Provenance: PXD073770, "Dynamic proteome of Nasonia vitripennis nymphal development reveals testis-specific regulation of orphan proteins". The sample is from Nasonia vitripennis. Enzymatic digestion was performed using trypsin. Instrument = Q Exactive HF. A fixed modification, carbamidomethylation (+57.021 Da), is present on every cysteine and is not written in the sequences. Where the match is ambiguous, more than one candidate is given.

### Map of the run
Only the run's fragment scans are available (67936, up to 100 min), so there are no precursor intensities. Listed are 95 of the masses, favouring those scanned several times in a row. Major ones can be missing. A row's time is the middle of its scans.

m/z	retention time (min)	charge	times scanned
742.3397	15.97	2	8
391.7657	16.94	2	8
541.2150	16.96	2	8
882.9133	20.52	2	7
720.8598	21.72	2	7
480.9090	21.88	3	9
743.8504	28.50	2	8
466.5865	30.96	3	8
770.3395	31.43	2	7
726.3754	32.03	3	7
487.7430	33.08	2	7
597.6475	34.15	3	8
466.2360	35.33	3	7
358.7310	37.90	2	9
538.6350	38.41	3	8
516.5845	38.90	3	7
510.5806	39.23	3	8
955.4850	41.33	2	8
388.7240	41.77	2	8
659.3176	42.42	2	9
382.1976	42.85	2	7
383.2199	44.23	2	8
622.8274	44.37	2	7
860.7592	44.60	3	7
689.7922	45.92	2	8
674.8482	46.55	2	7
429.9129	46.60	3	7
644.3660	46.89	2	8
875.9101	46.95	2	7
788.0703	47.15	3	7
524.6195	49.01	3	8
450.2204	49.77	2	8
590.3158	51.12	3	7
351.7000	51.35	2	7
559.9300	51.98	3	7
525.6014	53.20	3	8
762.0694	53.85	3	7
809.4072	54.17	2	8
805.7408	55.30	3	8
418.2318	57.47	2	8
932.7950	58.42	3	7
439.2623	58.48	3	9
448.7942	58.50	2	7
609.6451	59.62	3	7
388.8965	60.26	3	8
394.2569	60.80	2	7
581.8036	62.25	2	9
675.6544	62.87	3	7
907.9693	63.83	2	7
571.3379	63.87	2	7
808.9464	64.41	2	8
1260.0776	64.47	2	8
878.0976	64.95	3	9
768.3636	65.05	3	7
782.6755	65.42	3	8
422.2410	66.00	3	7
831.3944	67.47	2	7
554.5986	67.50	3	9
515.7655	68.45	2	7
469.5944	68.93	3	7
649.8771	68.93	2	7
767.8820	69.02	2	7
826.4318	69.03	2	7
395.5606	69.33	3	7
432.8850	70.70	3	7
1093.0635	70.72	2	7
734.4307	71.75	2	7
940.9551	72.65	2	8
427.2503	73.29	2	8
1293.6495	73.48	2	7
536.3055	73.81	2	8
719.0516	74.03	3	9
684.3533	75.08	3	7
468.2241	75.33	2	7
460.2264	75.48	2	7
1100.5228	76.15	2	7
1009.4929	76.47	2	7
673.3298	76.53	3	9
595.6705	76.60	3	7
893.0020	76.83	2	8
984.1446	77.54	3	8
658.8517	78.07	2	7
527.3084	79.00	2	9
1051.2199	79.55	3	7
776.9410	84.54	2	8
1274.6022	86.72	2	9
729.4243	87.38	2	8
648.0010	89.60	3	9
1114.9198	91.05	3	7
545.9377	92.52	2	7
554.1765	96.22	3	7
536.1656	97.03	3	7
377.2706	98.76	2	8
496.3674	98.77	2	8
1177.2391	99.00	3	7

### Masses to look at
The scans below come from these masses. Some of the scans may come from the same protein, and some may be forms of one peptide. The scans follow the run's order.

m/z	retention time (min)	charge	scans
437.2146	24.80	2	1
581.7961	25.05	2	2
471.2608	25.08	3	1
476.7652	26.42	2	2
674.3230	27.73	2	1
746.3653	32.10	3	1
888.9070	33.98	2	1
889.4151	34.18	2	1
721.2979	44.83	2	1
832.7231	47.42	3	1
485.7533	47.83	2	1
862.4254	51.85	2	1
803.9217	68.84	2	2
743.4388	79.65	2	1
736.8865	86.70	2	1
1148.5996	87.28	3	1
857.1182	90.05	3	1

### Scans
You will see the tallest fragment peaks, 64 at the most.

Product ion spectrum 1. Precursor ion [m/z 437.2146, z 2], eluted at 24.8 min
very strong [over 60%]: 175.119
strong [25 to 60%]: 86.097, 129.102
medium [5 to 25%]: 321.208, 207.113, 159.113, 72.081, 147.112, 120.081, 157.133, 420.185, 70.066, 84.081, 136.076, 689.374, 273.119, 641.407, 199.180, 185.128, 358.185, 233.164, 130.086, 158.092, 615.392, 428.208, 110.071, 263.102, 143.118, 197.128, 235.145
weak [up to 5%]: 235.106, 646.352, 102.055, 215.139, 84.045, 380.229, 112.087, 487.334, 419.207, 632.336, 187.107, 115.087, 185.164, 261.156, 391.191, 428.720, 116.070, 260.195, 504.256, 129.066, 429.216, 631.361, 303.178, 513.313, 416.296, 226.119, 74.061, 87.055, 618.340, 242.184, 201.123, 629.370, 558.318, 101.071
Best candidate: QPAWTDR (0.65)
From: phosphoinositide 5-phosphatase (A0A7M7QGG0), if the peptide is right
Peak labels: immonium P = 70.066; immonium T = 74.061; immonium Q-NH3 = 84.045; a1 = 101.071; immonium R-NH3 = 112.087; y1-NH3 = 158.092; y1 = 175.119; b2 = 226.119; y2-NH3 = 273.119; y3 = 391.191; precursor-H2O++ = 428.208

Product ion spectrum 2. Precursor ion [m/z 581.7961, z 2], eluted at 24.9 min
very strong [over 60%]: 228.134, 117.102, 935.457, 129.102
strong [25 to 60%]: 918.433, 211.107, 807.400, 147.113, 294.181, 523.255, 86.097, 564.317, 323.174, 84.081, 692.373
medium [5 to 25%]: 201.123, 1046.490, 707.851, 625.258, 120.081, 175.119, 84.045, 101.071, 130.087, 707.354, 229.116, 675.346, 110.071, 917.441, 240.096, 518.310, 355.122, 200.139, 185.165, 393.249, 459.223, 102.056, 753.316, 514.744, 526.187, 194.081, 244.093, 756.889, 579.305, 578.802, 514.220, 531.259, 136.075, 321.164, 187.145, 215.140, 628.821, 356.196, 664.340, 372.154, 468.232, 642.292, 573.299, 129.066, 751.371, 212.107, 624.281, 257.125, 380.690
Best candidate: VQQDQGNVFK (0.99)
From: phosphoinositide 5-phosphatase (A0A7M7QGG0)
Peak labels: immonium Q-NH3 = 84.045; immonium K-NH3 = 84.081; immonium Q = 101.071; immonium F = 120.081; y1-H2O = 129.102; y1-NH3 = 130.087; y1 = 147.113; a2 = 200.139; b2-NH3 = 211.107; b2 = 228.134; int. QD = 244.093; int. QQ = 257.125; y2 = 294.181; b3 = 356.196; int. QQD = 372.154; y3 = 393.249; y8-H2O++ = 459.223; y8++ = 468.232; y9-H2O++ = 523.255; y5 = 564.317; y6-NH3 = 675.346; y6 = 692.373; b7-NH3 = 753.316; y7 = 807.400; y8-H2O = 917.441; y8-NH3 = 918.433; y8 = 935.457; y9-NH3 = 1046.490

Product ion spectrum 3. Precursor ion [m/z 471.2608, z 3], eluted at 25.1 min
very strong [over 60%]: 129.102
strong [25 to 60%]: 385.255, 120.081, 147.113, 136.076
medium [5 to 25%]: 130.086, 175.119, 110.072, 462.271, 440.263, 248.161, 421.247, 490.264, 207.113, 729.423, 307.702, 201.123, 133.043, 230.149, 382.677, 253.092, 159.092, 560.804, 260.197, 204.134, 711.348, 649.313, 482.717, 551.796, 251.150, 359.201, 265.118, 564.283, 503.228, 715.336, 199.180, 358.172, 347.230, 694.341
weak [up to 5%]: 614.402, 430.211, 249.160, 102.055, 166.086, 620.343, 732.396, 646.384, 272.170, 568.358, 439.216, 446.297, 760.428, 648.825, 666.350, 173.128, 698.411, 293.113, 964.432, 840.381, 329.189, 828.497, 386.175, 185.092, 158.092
Best candidate: YKEYVDTKPLR (0.90)
From: phosphoinositide 5-phosphatase (A0A7M7QGG0)
Peak labels: immonium E = 102.055; immonium Y = 136.076; y1-NH3 = 158.092; y1 = 175.119; y5++ = 307.702; y3 = 385.255; y9-H2O++ = 551.796; y9++ = 560.804; y5 = 614.402; y6 = 729.423; y7 = 828.497

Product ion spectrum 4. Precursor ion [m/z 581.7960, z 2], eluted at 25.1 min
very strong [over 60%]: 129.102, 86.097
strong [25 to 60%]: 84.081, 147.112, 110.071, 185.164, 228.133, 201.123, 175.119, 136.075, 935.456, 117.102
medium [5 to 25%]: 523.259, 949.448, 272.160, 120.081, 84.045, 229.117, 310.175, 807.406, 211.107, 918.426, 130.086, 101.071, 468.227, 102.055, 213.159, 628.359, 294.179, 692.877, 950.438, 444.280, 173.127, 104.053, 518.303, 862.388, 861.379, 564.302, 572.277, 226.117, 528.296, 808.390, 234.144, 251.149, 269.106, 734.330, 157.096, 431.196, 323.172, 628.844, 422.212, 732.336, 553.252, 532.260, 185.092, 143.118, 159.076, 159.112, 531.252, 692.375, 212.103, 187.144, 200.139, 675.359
Same precursor as scan 2 and at about the same time. The peaks in common include that scan's b2, y1, y2, y6, y7, y8 and y8++.
Best candidate: VQQDQGNVFK (0.99)
From: phosphoinositide 5-phosphatase (A0A7M7QGG0)
Peak labels: immonium Q-NH3 = 84.045; immonium K-NH3 = 84.081; immonium Q = 101.071; immonium F = 120.081; y1-H2O = 129.102; y1-NH3 = 130.086; y1 = 147.112; a2 = 200.139; b2-NH3 = 211.107; b2 = 228.133; y2 = 294.179; y8++ = 468.227; y9-H2O++ = 523.259; y9++ = 532.260; y6 = 692.375; y7 = 807.406; y8-NH3 = 918.426; y8 = 935.456

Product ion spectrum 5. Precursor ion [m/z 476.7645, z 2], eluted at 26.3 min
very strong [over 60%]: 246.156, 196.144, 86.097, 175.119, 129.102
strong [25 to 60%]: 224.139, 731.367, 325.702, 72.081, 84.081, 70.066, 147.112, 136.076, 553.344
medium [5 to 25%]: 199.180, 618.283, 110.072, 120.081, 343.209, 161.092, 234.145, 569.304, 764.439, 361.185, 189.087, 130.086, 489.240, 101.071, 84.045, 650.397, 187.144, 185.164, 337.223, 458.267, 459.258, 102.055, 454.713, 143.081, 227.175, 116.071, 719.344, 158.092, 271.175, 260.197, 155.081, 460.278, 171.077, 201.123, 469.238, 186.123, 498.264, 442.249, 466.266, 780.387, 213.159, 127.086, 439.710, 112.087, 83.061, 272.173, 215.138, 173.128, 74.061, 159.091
Best candidate: STGGPPIPAR (0.99)
From: phosphoinositide 5-phosphatase (A0A7M7QGG0)
Peak labels: immonium P = 70.066; immonium T = 74.061; immonium L/I = 86.097; immonium R-NH3 = 112.087; y1-NH3 = 158.092; a2 = 161.092; b2-H2O = 171.077; y1 = 175.119; b2 = 189.087; y2 = 246.156; y6++ = 325.702; y3 = 343.209; y5 = 553.344; y6 = 650.397; y8 = 764.439

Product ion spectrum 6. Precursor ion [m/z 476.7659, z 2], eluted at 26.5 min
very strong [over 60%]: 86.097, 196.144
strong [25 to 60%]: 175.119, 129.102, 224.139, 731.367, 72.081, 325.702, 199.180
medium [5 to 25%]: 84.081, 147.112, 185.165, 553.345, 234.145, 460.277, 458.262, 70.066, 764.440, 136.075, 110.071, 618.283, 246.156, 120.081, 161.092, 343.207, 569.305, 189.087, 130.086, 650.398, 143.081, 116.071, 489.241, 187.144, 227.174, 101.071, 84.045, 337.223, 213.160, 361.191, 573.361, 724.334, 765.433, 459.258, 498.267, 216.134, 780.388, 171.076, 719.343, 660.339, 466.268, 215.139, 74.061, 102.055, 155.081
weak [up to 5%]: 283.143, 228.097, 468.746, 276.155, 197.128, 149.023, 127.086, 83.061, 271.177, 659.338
Same precursor as scan 5 and at about the same time. The peaks in common include scan 5's b2, y1, y2, y3, y5, y6, y6++ and y8.
Best candidate: STGGPPIPAR (0.99)
From: phosphoinositide 5-phosphatase (A0A7M7QGG0)
Peak labels: immonium P = 70.066; immonium T = 74.061; immonium L/I = 86.097; a2 = 161.092; b2-H2O = 171.076; y1 = 175.119; b2 = 189.087; b3-H2O = 228.097; y2 = 246.156; y6++ = 325.702; y3 = 343.207; y5 = 553.345; y6 = 650.398; y8 = 764.440

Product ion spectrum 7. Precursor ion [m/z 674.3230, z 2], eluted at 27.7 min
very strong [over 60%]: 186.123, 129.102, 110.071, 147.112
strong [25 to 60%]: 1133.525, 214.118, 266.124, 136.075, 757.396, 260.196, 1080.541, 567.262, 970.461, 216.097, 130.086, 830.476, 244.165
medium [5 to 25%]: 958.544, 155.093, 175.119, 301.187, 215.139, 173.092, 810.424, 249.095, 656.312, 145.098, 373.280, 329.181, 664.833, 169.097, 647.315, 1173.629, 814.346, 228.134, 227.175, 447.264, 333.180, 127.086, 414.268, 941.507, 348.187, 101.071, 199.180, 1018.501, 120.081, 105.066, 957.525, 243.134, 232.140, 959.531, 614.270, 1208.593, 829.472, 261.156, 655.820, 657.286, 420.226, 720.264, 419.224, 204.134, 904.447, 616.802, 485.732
Best candidate: NVYCCHVIGPK as its M+1 isotope (0.99)
From: Mitochondrial Rho GTPase (100119170, A0A7M7Q2X4)
Peak labels: immonium H = 110.071; y1-H2O = 129.102; y1-NH3 = 130.086; immonium Y = 136.075; y1 = 147.112; a2 = 186.123; b2 = 214.118; y2 = 244.165; y3 = 301.187; y4 = 414.268; y8++ = 485.732; y9++ = 567.262; y10++ = 616.802; y7 = 810.424; y8 = 970.461; y9 = 1133.525

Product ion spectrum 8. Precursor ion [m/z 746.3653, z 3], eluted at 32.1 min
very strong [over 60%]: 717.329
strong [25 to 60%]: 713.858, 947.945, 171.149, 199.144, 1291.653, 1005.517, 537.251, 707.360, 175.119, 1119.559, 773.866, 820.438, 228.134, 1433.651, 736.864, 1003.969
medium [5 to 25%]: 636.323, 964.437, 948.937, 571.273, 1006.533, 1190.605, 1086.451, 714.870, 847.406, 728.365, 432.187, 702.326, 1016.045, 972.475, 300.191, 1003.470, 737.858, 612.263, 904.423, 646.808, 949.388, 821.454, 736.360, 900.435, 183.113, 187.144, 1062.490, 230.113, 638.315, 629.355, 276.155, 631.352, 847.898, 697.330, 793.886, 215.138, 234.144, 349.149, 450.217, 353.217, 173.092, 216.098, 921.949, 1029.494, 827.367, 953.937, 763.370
Best candidate: ITQSNFIPLHHNQSSNEDR (0.90)
From: phosphoinositide 5-phosphatase (A0A7M7QGG0)
Peak labels: y1 = 175.119; a2 = 187.144; b2 = 215.138; int. SNF = 349.149; y10++ = 612.263; b11-NH3++ = 636.323; y12++ = 717.329; y13++ = 773.866; y14++ = 847.406; y15++ = 904.423; y16++ = 947.945; y8 = 949.388; y17-NH3++ = 1003.470; y17-NH3++ isotope = 1003.969; y18++ = 1062.490; y9 = 1086.451; y12 = 1433.651
Apparently also in the isolation window: VVTANGQLAVSSESK, 2+, precursor 745.40. Ions: b2 = 199.144; y2 = 234.144; b3 = 300.191; y4 = 450.217; y5 = 537.251; y7 = 707.360; y8 = 820.438; y10 = 1005.517; y11 = 1119.559; y12 = 1190.605; y13 = 1291.653

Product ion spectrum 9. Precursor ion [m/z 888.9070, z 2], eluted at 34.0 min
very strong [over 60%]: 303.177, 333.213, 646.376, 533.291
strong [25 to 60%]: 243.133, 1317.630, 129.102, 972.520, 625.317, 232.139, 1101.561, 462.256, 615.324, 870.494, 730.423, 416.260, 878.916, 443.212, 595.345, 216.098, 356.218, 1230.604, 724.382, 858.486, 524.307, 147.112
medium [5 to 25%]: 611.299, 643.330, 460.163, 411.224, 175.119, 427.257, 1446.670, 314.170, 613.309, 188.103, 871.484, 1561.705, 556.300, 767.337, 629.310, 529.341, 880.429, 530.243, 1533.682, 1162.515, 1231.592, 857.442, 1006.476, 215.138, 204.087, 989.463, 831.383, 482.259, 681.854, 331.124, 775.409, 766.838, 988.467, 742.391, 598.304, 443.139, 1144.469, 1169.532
Best candidate: NTDESEENQSNLIAGR (0.99)
From: phosphoinositide 5-phosphatase (A0A7M7QGG0)
Peak labels: y1 = 175.119; a2 = 188.103; b2 = 216.098; y2 = 232.139; y3 = 303.177; b3 = 331.124; y4 = 416.260; b4-NH3 = 443.139; b4 = 460.163; y5 = 529.341; y7 = 730.423; y8 = 858.486; y9 = 972.520; y10 = 1101.561; y11 = 1230.604; y12 = 1317.630; y13 = 1446.670; y14 = 1561.705

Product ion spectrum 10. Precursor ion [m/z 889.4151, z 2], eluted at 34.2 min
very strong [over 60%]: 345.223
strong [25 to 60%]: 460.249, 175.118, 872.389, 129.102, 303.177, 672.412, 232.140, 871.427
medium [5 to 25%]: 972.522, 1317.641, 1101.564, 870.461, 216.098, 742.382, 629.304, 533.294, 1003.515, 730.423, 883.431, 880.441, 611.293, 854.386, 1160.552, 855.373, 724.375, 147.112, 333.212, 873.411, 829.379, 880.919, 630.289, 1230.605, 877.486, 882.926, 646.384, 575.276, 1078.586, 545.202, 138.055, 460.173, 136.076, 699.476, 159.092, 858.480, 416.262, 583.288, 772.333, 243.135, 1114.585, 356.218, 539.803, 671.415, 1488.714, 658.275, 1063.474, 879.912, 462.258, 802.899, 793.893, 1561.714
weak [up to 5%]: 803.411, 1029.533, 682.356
Best candidate: NTDESEENQSNLIAGR as its M+1 isotope (0.90)
From: phosphoinositide 5-phosphatase (A0A7M7QGG0)
Peak labels: y1 = 175.118; b2 = 216.098; y2 = 232.140; y3 = 303.177; y4 = 416.262; b4 = 460.173; y7 = 730.423; y8 = 858.480; y9 = 972.522; y10 = 1101.564; y11 = 1230.605; y12 = 1317.641; y14 = 1561.714

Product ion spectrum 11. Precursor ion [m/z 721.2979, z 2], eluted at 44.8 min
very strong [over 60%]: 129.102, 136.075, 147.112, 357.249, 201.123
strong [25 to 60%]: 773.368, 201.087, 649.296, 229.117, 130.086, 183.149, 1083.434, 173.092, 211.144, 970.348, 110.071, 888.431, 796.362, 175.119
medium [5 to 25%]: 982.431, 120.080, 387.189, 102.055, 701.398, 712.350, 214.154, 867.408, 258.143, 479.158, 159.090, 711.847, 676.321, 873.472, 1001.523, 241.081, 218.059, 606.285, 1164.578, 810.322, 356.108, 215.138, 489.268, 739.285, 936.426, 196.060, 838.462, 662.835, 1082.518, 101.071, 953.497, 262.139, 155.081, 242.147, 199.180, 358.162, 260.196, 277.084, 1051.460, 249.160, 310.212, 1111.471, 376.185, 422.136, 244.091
Best candidate: AEEEDAFGGCLDK as its M+1 isotope (0.99)
From: Galectin (100118196, A0A7M7M7W6)
Peak labels: immonium E = 102.055; immonium F = 120.080; y1-H2O = 129.102; y1-NH3 = 130.086; y1 = 147.112; a2 = 173.092; b2 = 201.087; y2 = 262.139; y6 = 649.296; y7 = 796.362; y8 = 867.408; y9 = 982.431; y10 = 1111.471

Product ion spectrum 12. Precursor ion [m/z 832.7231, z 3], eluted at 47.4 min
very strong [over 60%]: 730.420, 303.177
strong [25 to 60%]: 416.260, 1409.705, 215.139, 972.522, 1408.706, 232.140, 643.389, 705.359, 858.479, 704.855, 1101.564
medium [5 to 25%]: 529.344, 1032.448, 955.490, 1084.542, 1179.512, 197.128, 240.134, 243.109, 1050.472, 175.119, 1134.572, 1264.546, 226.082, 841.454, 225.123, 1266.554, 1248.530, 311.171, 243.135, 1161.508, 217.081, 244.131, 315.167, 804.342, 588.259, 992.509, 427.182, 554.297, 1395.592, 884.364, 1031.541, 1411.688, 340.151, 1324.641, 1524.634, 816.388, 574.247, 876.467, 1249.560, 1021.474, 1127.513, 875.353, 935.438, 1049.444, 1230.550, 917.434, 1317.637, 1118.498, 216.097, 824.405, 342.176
Against scan 9, the neutral mass is about 719.35 Da heavier. Shared peaks include scan 9's y3, y4, y5, y7, y8, y9, y10 and y12. Shifted by that mass: that scan's b2 to 935.438 (b8 here), b3 to 1050.472 (b9 here), b4 to 1179.512 (b10 here).
Best candidate: EIDSFKNTDESEENQSNLIAGR (0.99)
From: phosphoinositide 5-phosphatase (A0A7M7QGG0)
Peak labels: y1 = 175.119; a2 = 215.139; int. NT = 216.097; int. TD = 217.081; b2-H2O = 225.123; y2 = 232.140; int. NQ = 243.109; b2 = 243.135; y3 = 303.177; int. SNL = 315.167; b3-H2O = 340.151; y4 = 416.260; b4-H2O = 427.182; y5 = 529.344; b5-H2O = 574.247; y6 = 643.389; y7 = 730.420; b7-H2O = 816.388; y8-NH3 = 841.454; y8 = 858.479; b15-NH3++ = 875.353; b8-H2O = 917.434; b8 = 935.438; y9-NH3 = 955.490; y9 = 972.522; b9 = 1050.472; y10-NH3 = 1084.542; y10 = 1101.564; y20-H2O++ = 1118.498; y20++ = 1127.513; b10 = 1179.512; b11-H2O = 1248.530; b11 = 1266.554; y12 = 1317.637; b12 = 1395.592; b13 = 1524.634

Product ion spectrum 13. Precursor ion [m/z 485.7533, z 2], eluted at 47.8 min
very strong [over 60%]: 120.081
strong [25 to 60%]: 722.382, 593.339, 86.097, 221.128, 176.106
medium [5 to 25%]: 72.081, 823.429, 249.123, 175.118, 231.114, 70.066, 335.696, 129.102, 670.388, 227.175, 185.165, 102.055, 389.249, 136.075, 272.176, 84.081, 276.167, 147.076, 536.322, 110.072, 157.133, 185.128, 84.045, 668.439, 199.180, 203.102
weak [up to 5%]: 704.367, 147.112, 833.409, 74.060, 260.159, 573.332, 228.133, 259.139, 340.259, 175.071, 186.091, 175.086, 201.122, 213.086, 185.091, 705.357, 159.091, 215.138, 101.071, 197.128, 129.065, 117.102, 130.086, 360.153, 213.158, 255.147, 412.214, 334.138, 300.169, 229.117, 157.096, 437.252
Best candidate: FTEGFITR (0.99)
From: Galectin (100118196, A0A7M7M7W6)
Peak labels: immonium T = 74.060; immonium E-H2O = 84.045; immonium L/I = 86.097; immonium E = 102.055; immonium F = 120.081; y1 = 175.118; int. IT-H2O = 197.128; int. IT = 215.138; a2 = 221.128; b2-H2O = 231.114; b2 = 249.123; y2-NH3 = 259.139; y2 = 276.167; int. EGF = 334.138; b3-H2O = 360.153; y3 = 389.249; y7++ = 412.214; y4 = 536.322; y5 = 593.339; y6-H2O = 704.367; y6-NH3 = 705.357; y6 = 722.382; y7 = 823.429

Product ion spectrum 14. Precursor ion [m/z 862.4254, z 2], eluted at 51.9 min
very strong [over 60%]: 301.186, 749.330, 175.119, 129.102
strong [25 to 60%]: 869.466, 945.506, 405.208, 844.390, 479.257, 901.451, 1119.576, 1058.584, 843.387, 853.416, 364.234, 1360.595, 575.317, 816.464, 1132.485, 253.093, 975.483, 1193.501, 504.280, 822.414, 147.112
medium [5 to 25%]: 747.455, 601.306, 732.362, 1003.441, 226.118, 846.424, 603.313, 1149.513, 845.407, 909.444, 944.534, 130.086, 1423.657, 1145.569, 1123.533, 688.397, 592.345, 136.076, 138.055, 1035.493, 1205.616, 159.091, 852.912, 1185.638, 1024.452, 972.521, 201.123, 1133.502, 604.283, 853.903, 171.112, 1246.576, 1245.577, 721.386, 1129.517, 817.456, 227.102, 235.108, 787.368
Best candidate: LIHDIESEADWNPGK (0.90)
From: phosphoinositide 5-phosphatase (A0A7M7QGG0)
Peak labels: y1-H2O = 129.102; y1-NH3 = 130.086; y1 = 147.112; immonium W = 159.091; y3 = 301.186; b3 = 364.234; b4 = 479.257; b5 = 592.345; y5 = 601.306; b6 = 721.386; y13++ = 749.330; y7 = 787.368; precursor-H2O++ = 853.416; precursor-NH3++ = 853.903; y9 = 1003.441; b10 = 1123.533; y10 = 1132.485; y11 = 1245.577; y11 isotope = 1246.576; y12 = 1360.595; b12 = 1423.657
Apparently also in the isolation window: SNTGSAM[+15.9949]LEQLAVTER, 2+, precursor 861.92. Ions: y1 = 175.119; y3 = 405.208; y4 = 504.280; y5 = 575.317; y6 = 688.397; y9 = 1058.584; y10 = 1205.616

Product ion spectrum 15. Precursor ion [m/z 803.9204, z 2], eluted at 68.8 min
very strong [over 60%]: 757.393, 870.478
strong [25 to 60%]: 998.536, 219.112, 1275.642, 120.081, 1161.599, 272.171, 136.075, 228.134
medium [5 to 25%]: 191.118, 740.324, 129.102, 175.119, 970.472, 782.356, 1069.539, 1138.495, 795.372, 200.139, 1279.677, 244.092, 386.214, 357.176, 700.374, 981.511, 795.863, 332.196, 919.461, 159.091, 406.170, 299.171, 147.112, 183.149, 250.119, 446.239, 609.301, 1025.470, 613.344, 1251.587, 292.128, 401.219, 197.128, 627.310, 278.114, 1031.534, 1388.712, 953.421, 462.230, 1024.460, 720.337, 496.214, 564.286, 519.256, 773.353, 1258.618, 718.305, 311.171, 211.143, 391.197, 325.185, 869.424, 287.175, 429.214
Best candidate: FAINYQLGSNLNPR (0.99)
From: Galectin (100118196, A0A7M7M7W6)
Peak labels: immonium F = 120.081; immonium Y = 136.075; y1 = 175.119; a2 = 191.118; int. IN-CO = 200.139; b2 = 219.112; int. IN = 228.134; int. NY-CO = 250.119; y2 = 272.171; int. NY = 278.114; int. YQ = 292.128; int. AIN = 299.171; int. LNP = 325.185; b3 = 332.196; y3 = 386.214; int. INY = 391.197; int. NYQ = 406.170; b4-NH3 = 429.214; b4 = 446.239; int. AINY = 462.230; int. INYQ = 519.256; b5 = 609.301; y5 = 613.344; y6 = 700.374; b6-NH3 = 720.337; y7 = 757.393; y8 = 870.478; y9-NH3 = 981.511; y9 = 998.536; y10 = 1161.599; y11-NH3 = 1258.618; y11 = 1275.642
Apparently also in the isolation window: LTNPIVTTYIDTEK, 2+, precursor 804.43. Ions: y1 = 147.112; y7 = 869.424; y8 = 970.472; y9 = 1069.539; y11 = 1279.677

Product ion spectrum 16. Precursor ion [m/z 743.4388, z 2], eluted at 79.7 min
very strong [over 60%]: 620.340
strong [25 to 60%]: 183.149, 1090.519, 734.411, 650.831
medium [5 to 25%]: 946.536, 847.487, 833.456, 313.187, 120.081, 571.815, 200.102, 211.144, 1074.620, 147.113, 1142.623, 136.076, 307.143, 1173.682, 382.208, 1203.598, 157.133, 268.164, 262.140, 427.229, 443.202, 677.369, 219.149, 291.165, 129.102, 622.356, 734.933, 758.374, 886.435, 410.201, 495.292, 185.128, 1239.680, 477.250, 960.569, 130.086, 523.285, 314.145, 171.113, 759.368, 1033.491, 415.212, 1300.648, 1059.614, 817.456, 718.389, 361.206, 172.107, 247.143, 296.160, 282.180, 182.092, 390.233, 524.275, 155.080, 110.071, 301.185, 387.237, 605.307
Best candidate: QAIVNLLGSSLVGSK (0.99)
From: phosphoinositide 5-phosphatase (A0A7M7QGG0)
Peak labels: y1-H2O = 129.102; y1-NH3 = 130.086; y1 = 147.113; a2 = 172.107; b2-H2O = 182.092; b2 = 200.102; y3 = 291.165; b3-NH3 = 296.160; b3 = 313.187; y4 = 390.233; b6-NH3 = 622.356; y9 = 847.487; y10 = 960.569; y11 = 1074.620; y12 = 1173.682
Apparently also in the isolation window: IAPLGFQSFYVDK, 2+, precursor 742.89. Ions: b2 = 185.128; y2 = 262.140; b3 = 282.180; y3 = 361.206; y6 = 758.374; y7 = 886.435; y8 = 1033.491; y9 = 1090.519; y10 = 1203.598; y11 = 1300.648

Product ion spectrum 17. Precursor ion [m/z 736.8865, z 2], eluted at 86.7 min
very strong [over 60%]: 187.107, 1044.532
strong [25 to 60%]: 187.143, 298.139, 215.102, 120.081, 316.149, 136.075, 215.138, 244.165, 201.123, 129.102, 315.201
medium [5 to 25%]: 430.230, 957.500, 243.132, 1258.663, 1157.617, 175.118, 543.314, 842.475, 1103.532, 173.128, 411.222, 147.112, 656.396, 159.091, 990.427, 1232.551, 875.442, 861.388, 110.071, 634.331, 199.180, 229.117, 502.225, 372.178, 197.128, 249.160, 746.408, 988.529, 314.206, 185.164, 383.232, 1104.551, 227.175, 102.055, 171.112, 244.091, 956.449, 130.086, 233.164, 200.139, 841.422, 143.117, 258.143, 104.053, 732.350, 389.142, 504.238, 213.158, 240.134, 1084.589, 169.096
Best candidate: DVTLSDWLLDAPK (0.99)
From: phosphoinositide 5-phosphatase (A0A7M7QGG0)
Peak labels: y1-H2O = 129.102; y1-NH3 = 130.086; y1 = 147.112; immonium W = 159.091; int. AP = 169.096; int. VT-CO = 173.128; a2 = 187.107; int. TL-CO = 187.143; int. TL-H2O = 197.128; int. LL-CO = 199.180; int. VT = 201.123; b2 = 215.102; int. TL = 215.138; int. LL = 227.175; int. LD = 229.117; y2 = 244.165; b3-H2O = 298.139; int. VTL = 314.206; y3 = 315.201; b3 = 316.149; int. SDW = 389.142; b4-H2O = 411.222; y4 = 430.230; int. LSDW = 502.225; y5 = 543.314; y6 = 656.396; y7 = 842.475; y8 = 957.500; y9 = 1044.532; y10 = 1157.617; y11 = 1258.663

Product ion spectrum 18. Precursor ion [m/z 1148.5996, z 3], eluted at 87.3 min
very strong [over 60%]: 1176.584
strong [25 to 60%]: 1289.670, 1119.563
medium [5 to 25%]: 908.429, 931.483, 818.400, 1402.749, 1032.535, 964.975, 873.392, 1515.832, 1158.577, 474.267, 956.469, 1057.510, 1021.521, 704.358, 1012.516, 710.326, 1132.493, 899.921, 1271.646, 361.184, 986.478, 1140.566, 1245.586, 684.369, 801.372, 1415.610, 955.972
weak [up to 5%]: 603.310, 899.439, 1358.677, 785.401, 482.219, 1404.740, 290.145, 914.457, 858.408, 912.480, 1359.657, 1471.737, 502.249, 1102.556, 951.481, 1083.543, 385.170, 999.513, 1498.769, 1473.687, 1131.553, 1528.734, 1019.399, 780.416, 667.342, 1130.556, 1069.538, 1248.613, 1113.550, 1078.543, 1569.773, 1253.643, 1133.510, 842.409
Best candidate: TIQNNLLDSNKQEAMDILLLGSTLNTELADR (0.99)
From: phosphoinositide 5-phosphatase (A0A7M7QGG0)
Peak labels: y2 = 290.145; y3 = 361.184; y4 = 474.267; y5 = 603.310; b6-NH3 = 667.342; b6 = 684.369; y6 = 704.358; b7-NH3 = 780.416; b14++ = 785.401; y7-NH3 = 801.372; y7 = 818.400; b15-NH3++ = 842.409; b16-NH3++ = 899.921; b16++ = 908.429; b8 = 912.480; y8-NH3 = 914.457; y8 = 931.483; b17-H2O++ = 955.972; b17-NH3++ = 956.469; b17++ = 964.975; b9 = 999.513; b18-H2O++ = 1012.516; b18++ = 1021.521; y9 = 1032.535; b19-NH3++ = 1069.538; b10 = 1113.550; y10 = 1119.563; y11-H2O = 1158.577; y11 = 1176.584; y12-H2O = 1271.646; y12 = 1289.670; y13 = 1402.749; b13 = 1498.769; y14 = 1515.832; b14 = 1569.773

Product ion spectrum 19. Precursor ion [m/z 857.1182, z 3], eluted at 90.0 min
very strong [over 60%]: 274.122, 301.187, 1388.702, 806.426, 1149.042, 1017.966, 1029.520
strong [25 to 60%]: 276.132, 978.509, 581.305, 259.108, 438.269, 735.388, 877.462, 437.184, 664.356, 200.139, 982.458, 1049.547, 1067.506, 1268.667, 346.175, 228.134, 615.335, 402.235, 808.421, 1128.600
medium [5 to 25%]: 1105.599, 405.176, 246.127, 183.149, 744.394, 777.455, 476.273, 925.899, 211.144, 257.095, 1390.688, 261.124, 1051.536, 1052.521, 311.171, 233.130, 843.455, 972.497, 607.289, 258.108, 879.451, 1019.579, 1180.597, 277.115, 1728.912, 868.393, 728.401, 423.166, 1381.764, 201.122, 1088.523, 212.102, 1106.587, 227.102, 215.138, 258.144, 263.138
Best candidate: [+42.0106]-SFQPILNPELPYVGEVEGGVTPGK (0.90)
From: Galectin (100118196, A0A7M7M7W6)
Peak labels: int. GVT = 258.144; b2-H2O = 259.108; b2 = 277.115; y3 = 301.187; y4 = 402.235; b3 = 405.176; int. PILN = 438.269; b6 = 728.401; y8 = 744.394; y9 = 843.455; y10 = 972.497; y11 = 1029.520; y12 = 1128.600; y14 = 1388.702

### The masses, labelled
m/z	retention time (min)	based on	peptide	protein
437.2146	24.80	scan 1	QPAWTDR (uncertain)	phosphoinositide 5-phosphatase (A0A7M7QGG0), if the peptide is right
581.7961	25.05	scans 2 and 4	VQQDQGNVFK	phosphoinositide 5-phosphatase (A0A7M7QGG0)
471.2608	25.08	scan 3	YKEYVDTKPLR	phosphoinositide 5-phosphatase (A0A7M7QGG0)
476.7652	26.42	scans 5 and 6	STGGPPIPAR	phosphoinositide 5-phosphatase (A0A7M7QGG0)
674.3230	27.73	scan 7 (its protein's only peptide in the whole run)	NVYCCHVIGPK as its M+1 isotope	Mitochondrial Rho GTPase (A0A7M7Q2X4) (rests on one peptide)
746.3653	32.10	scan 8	ITQSNFIPLHHNQSSNEDR	phosphoinositide 5-phosphatase (A0A7M7QGG0)
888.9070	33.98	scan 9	NTDESEENQSNLIAGR	phosphoinositide 5-phosphatase (A0A7M7QGG0)
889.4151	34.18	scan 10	NTDESEENQSNLIAGR as its M+1 isotope	phosphoinositide 5-phosphatase (A0A7M7QGG0)
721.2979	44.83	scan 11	AEEEDAFGGCLDK as its M+1 isotope	Galectin (A0A7M7M7W6)
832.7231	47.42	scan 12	EIDSFKNTDESEENQSNLIAGR	phosphoinositide 5-phosphatase (A0A7M7QGG0)
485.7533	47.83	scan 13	FTEGFITR	Galectin (A0A7M7M7W6)
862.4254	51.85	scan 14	LIHDIESEADWNPGK	phosphoinositide 5-phosphatase (A0A7M7QGG0)
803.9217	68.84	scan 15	FAINYQLGSNLNPR	Galectin (A0A7M7M7W6)
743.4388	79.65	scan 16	QAIVNLLGSSLVGSK	phosphoinositide 5-phosphatase (A0A7M7QGG0)
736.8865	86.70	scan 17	DVTLSDWLLDAPK	phosphoinositide 5-phosphatase (A0A7M7QGG0)
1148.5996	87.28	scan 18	TIQNNLLDSNKQEAMDILLLGSTLNTELADR	phosphoinositide 5-phosphatase (A0A7M7QGG0)
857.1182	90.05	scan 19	[+42.0106]-SFQPILNPELPYVGEVEGGVTPGK	Galectin (A0A7M7M7W6)

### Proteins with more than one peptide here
- Scans 2, 3, 4, 5, 6, 8, 9, 10, 12, 14, 16, 17 and 18: 10 peptides of phosphoinositide 5-phosphatase (A0A7M7QGG0). These scans cover residues 99-117, 299-313, 470-500, 524-534, 555-567, 761-770, 814-828, 964-985 and 1101-1110 of its 1113 residues. Scan 1 may belong here too.
- Scans 11, 13, 15 and 19: 4 peptides of Galectin (100118196, A0A7M7M7W6). These scans cover residues 2-25, 40-53, 64-71 and 213-225 of its 483 residues.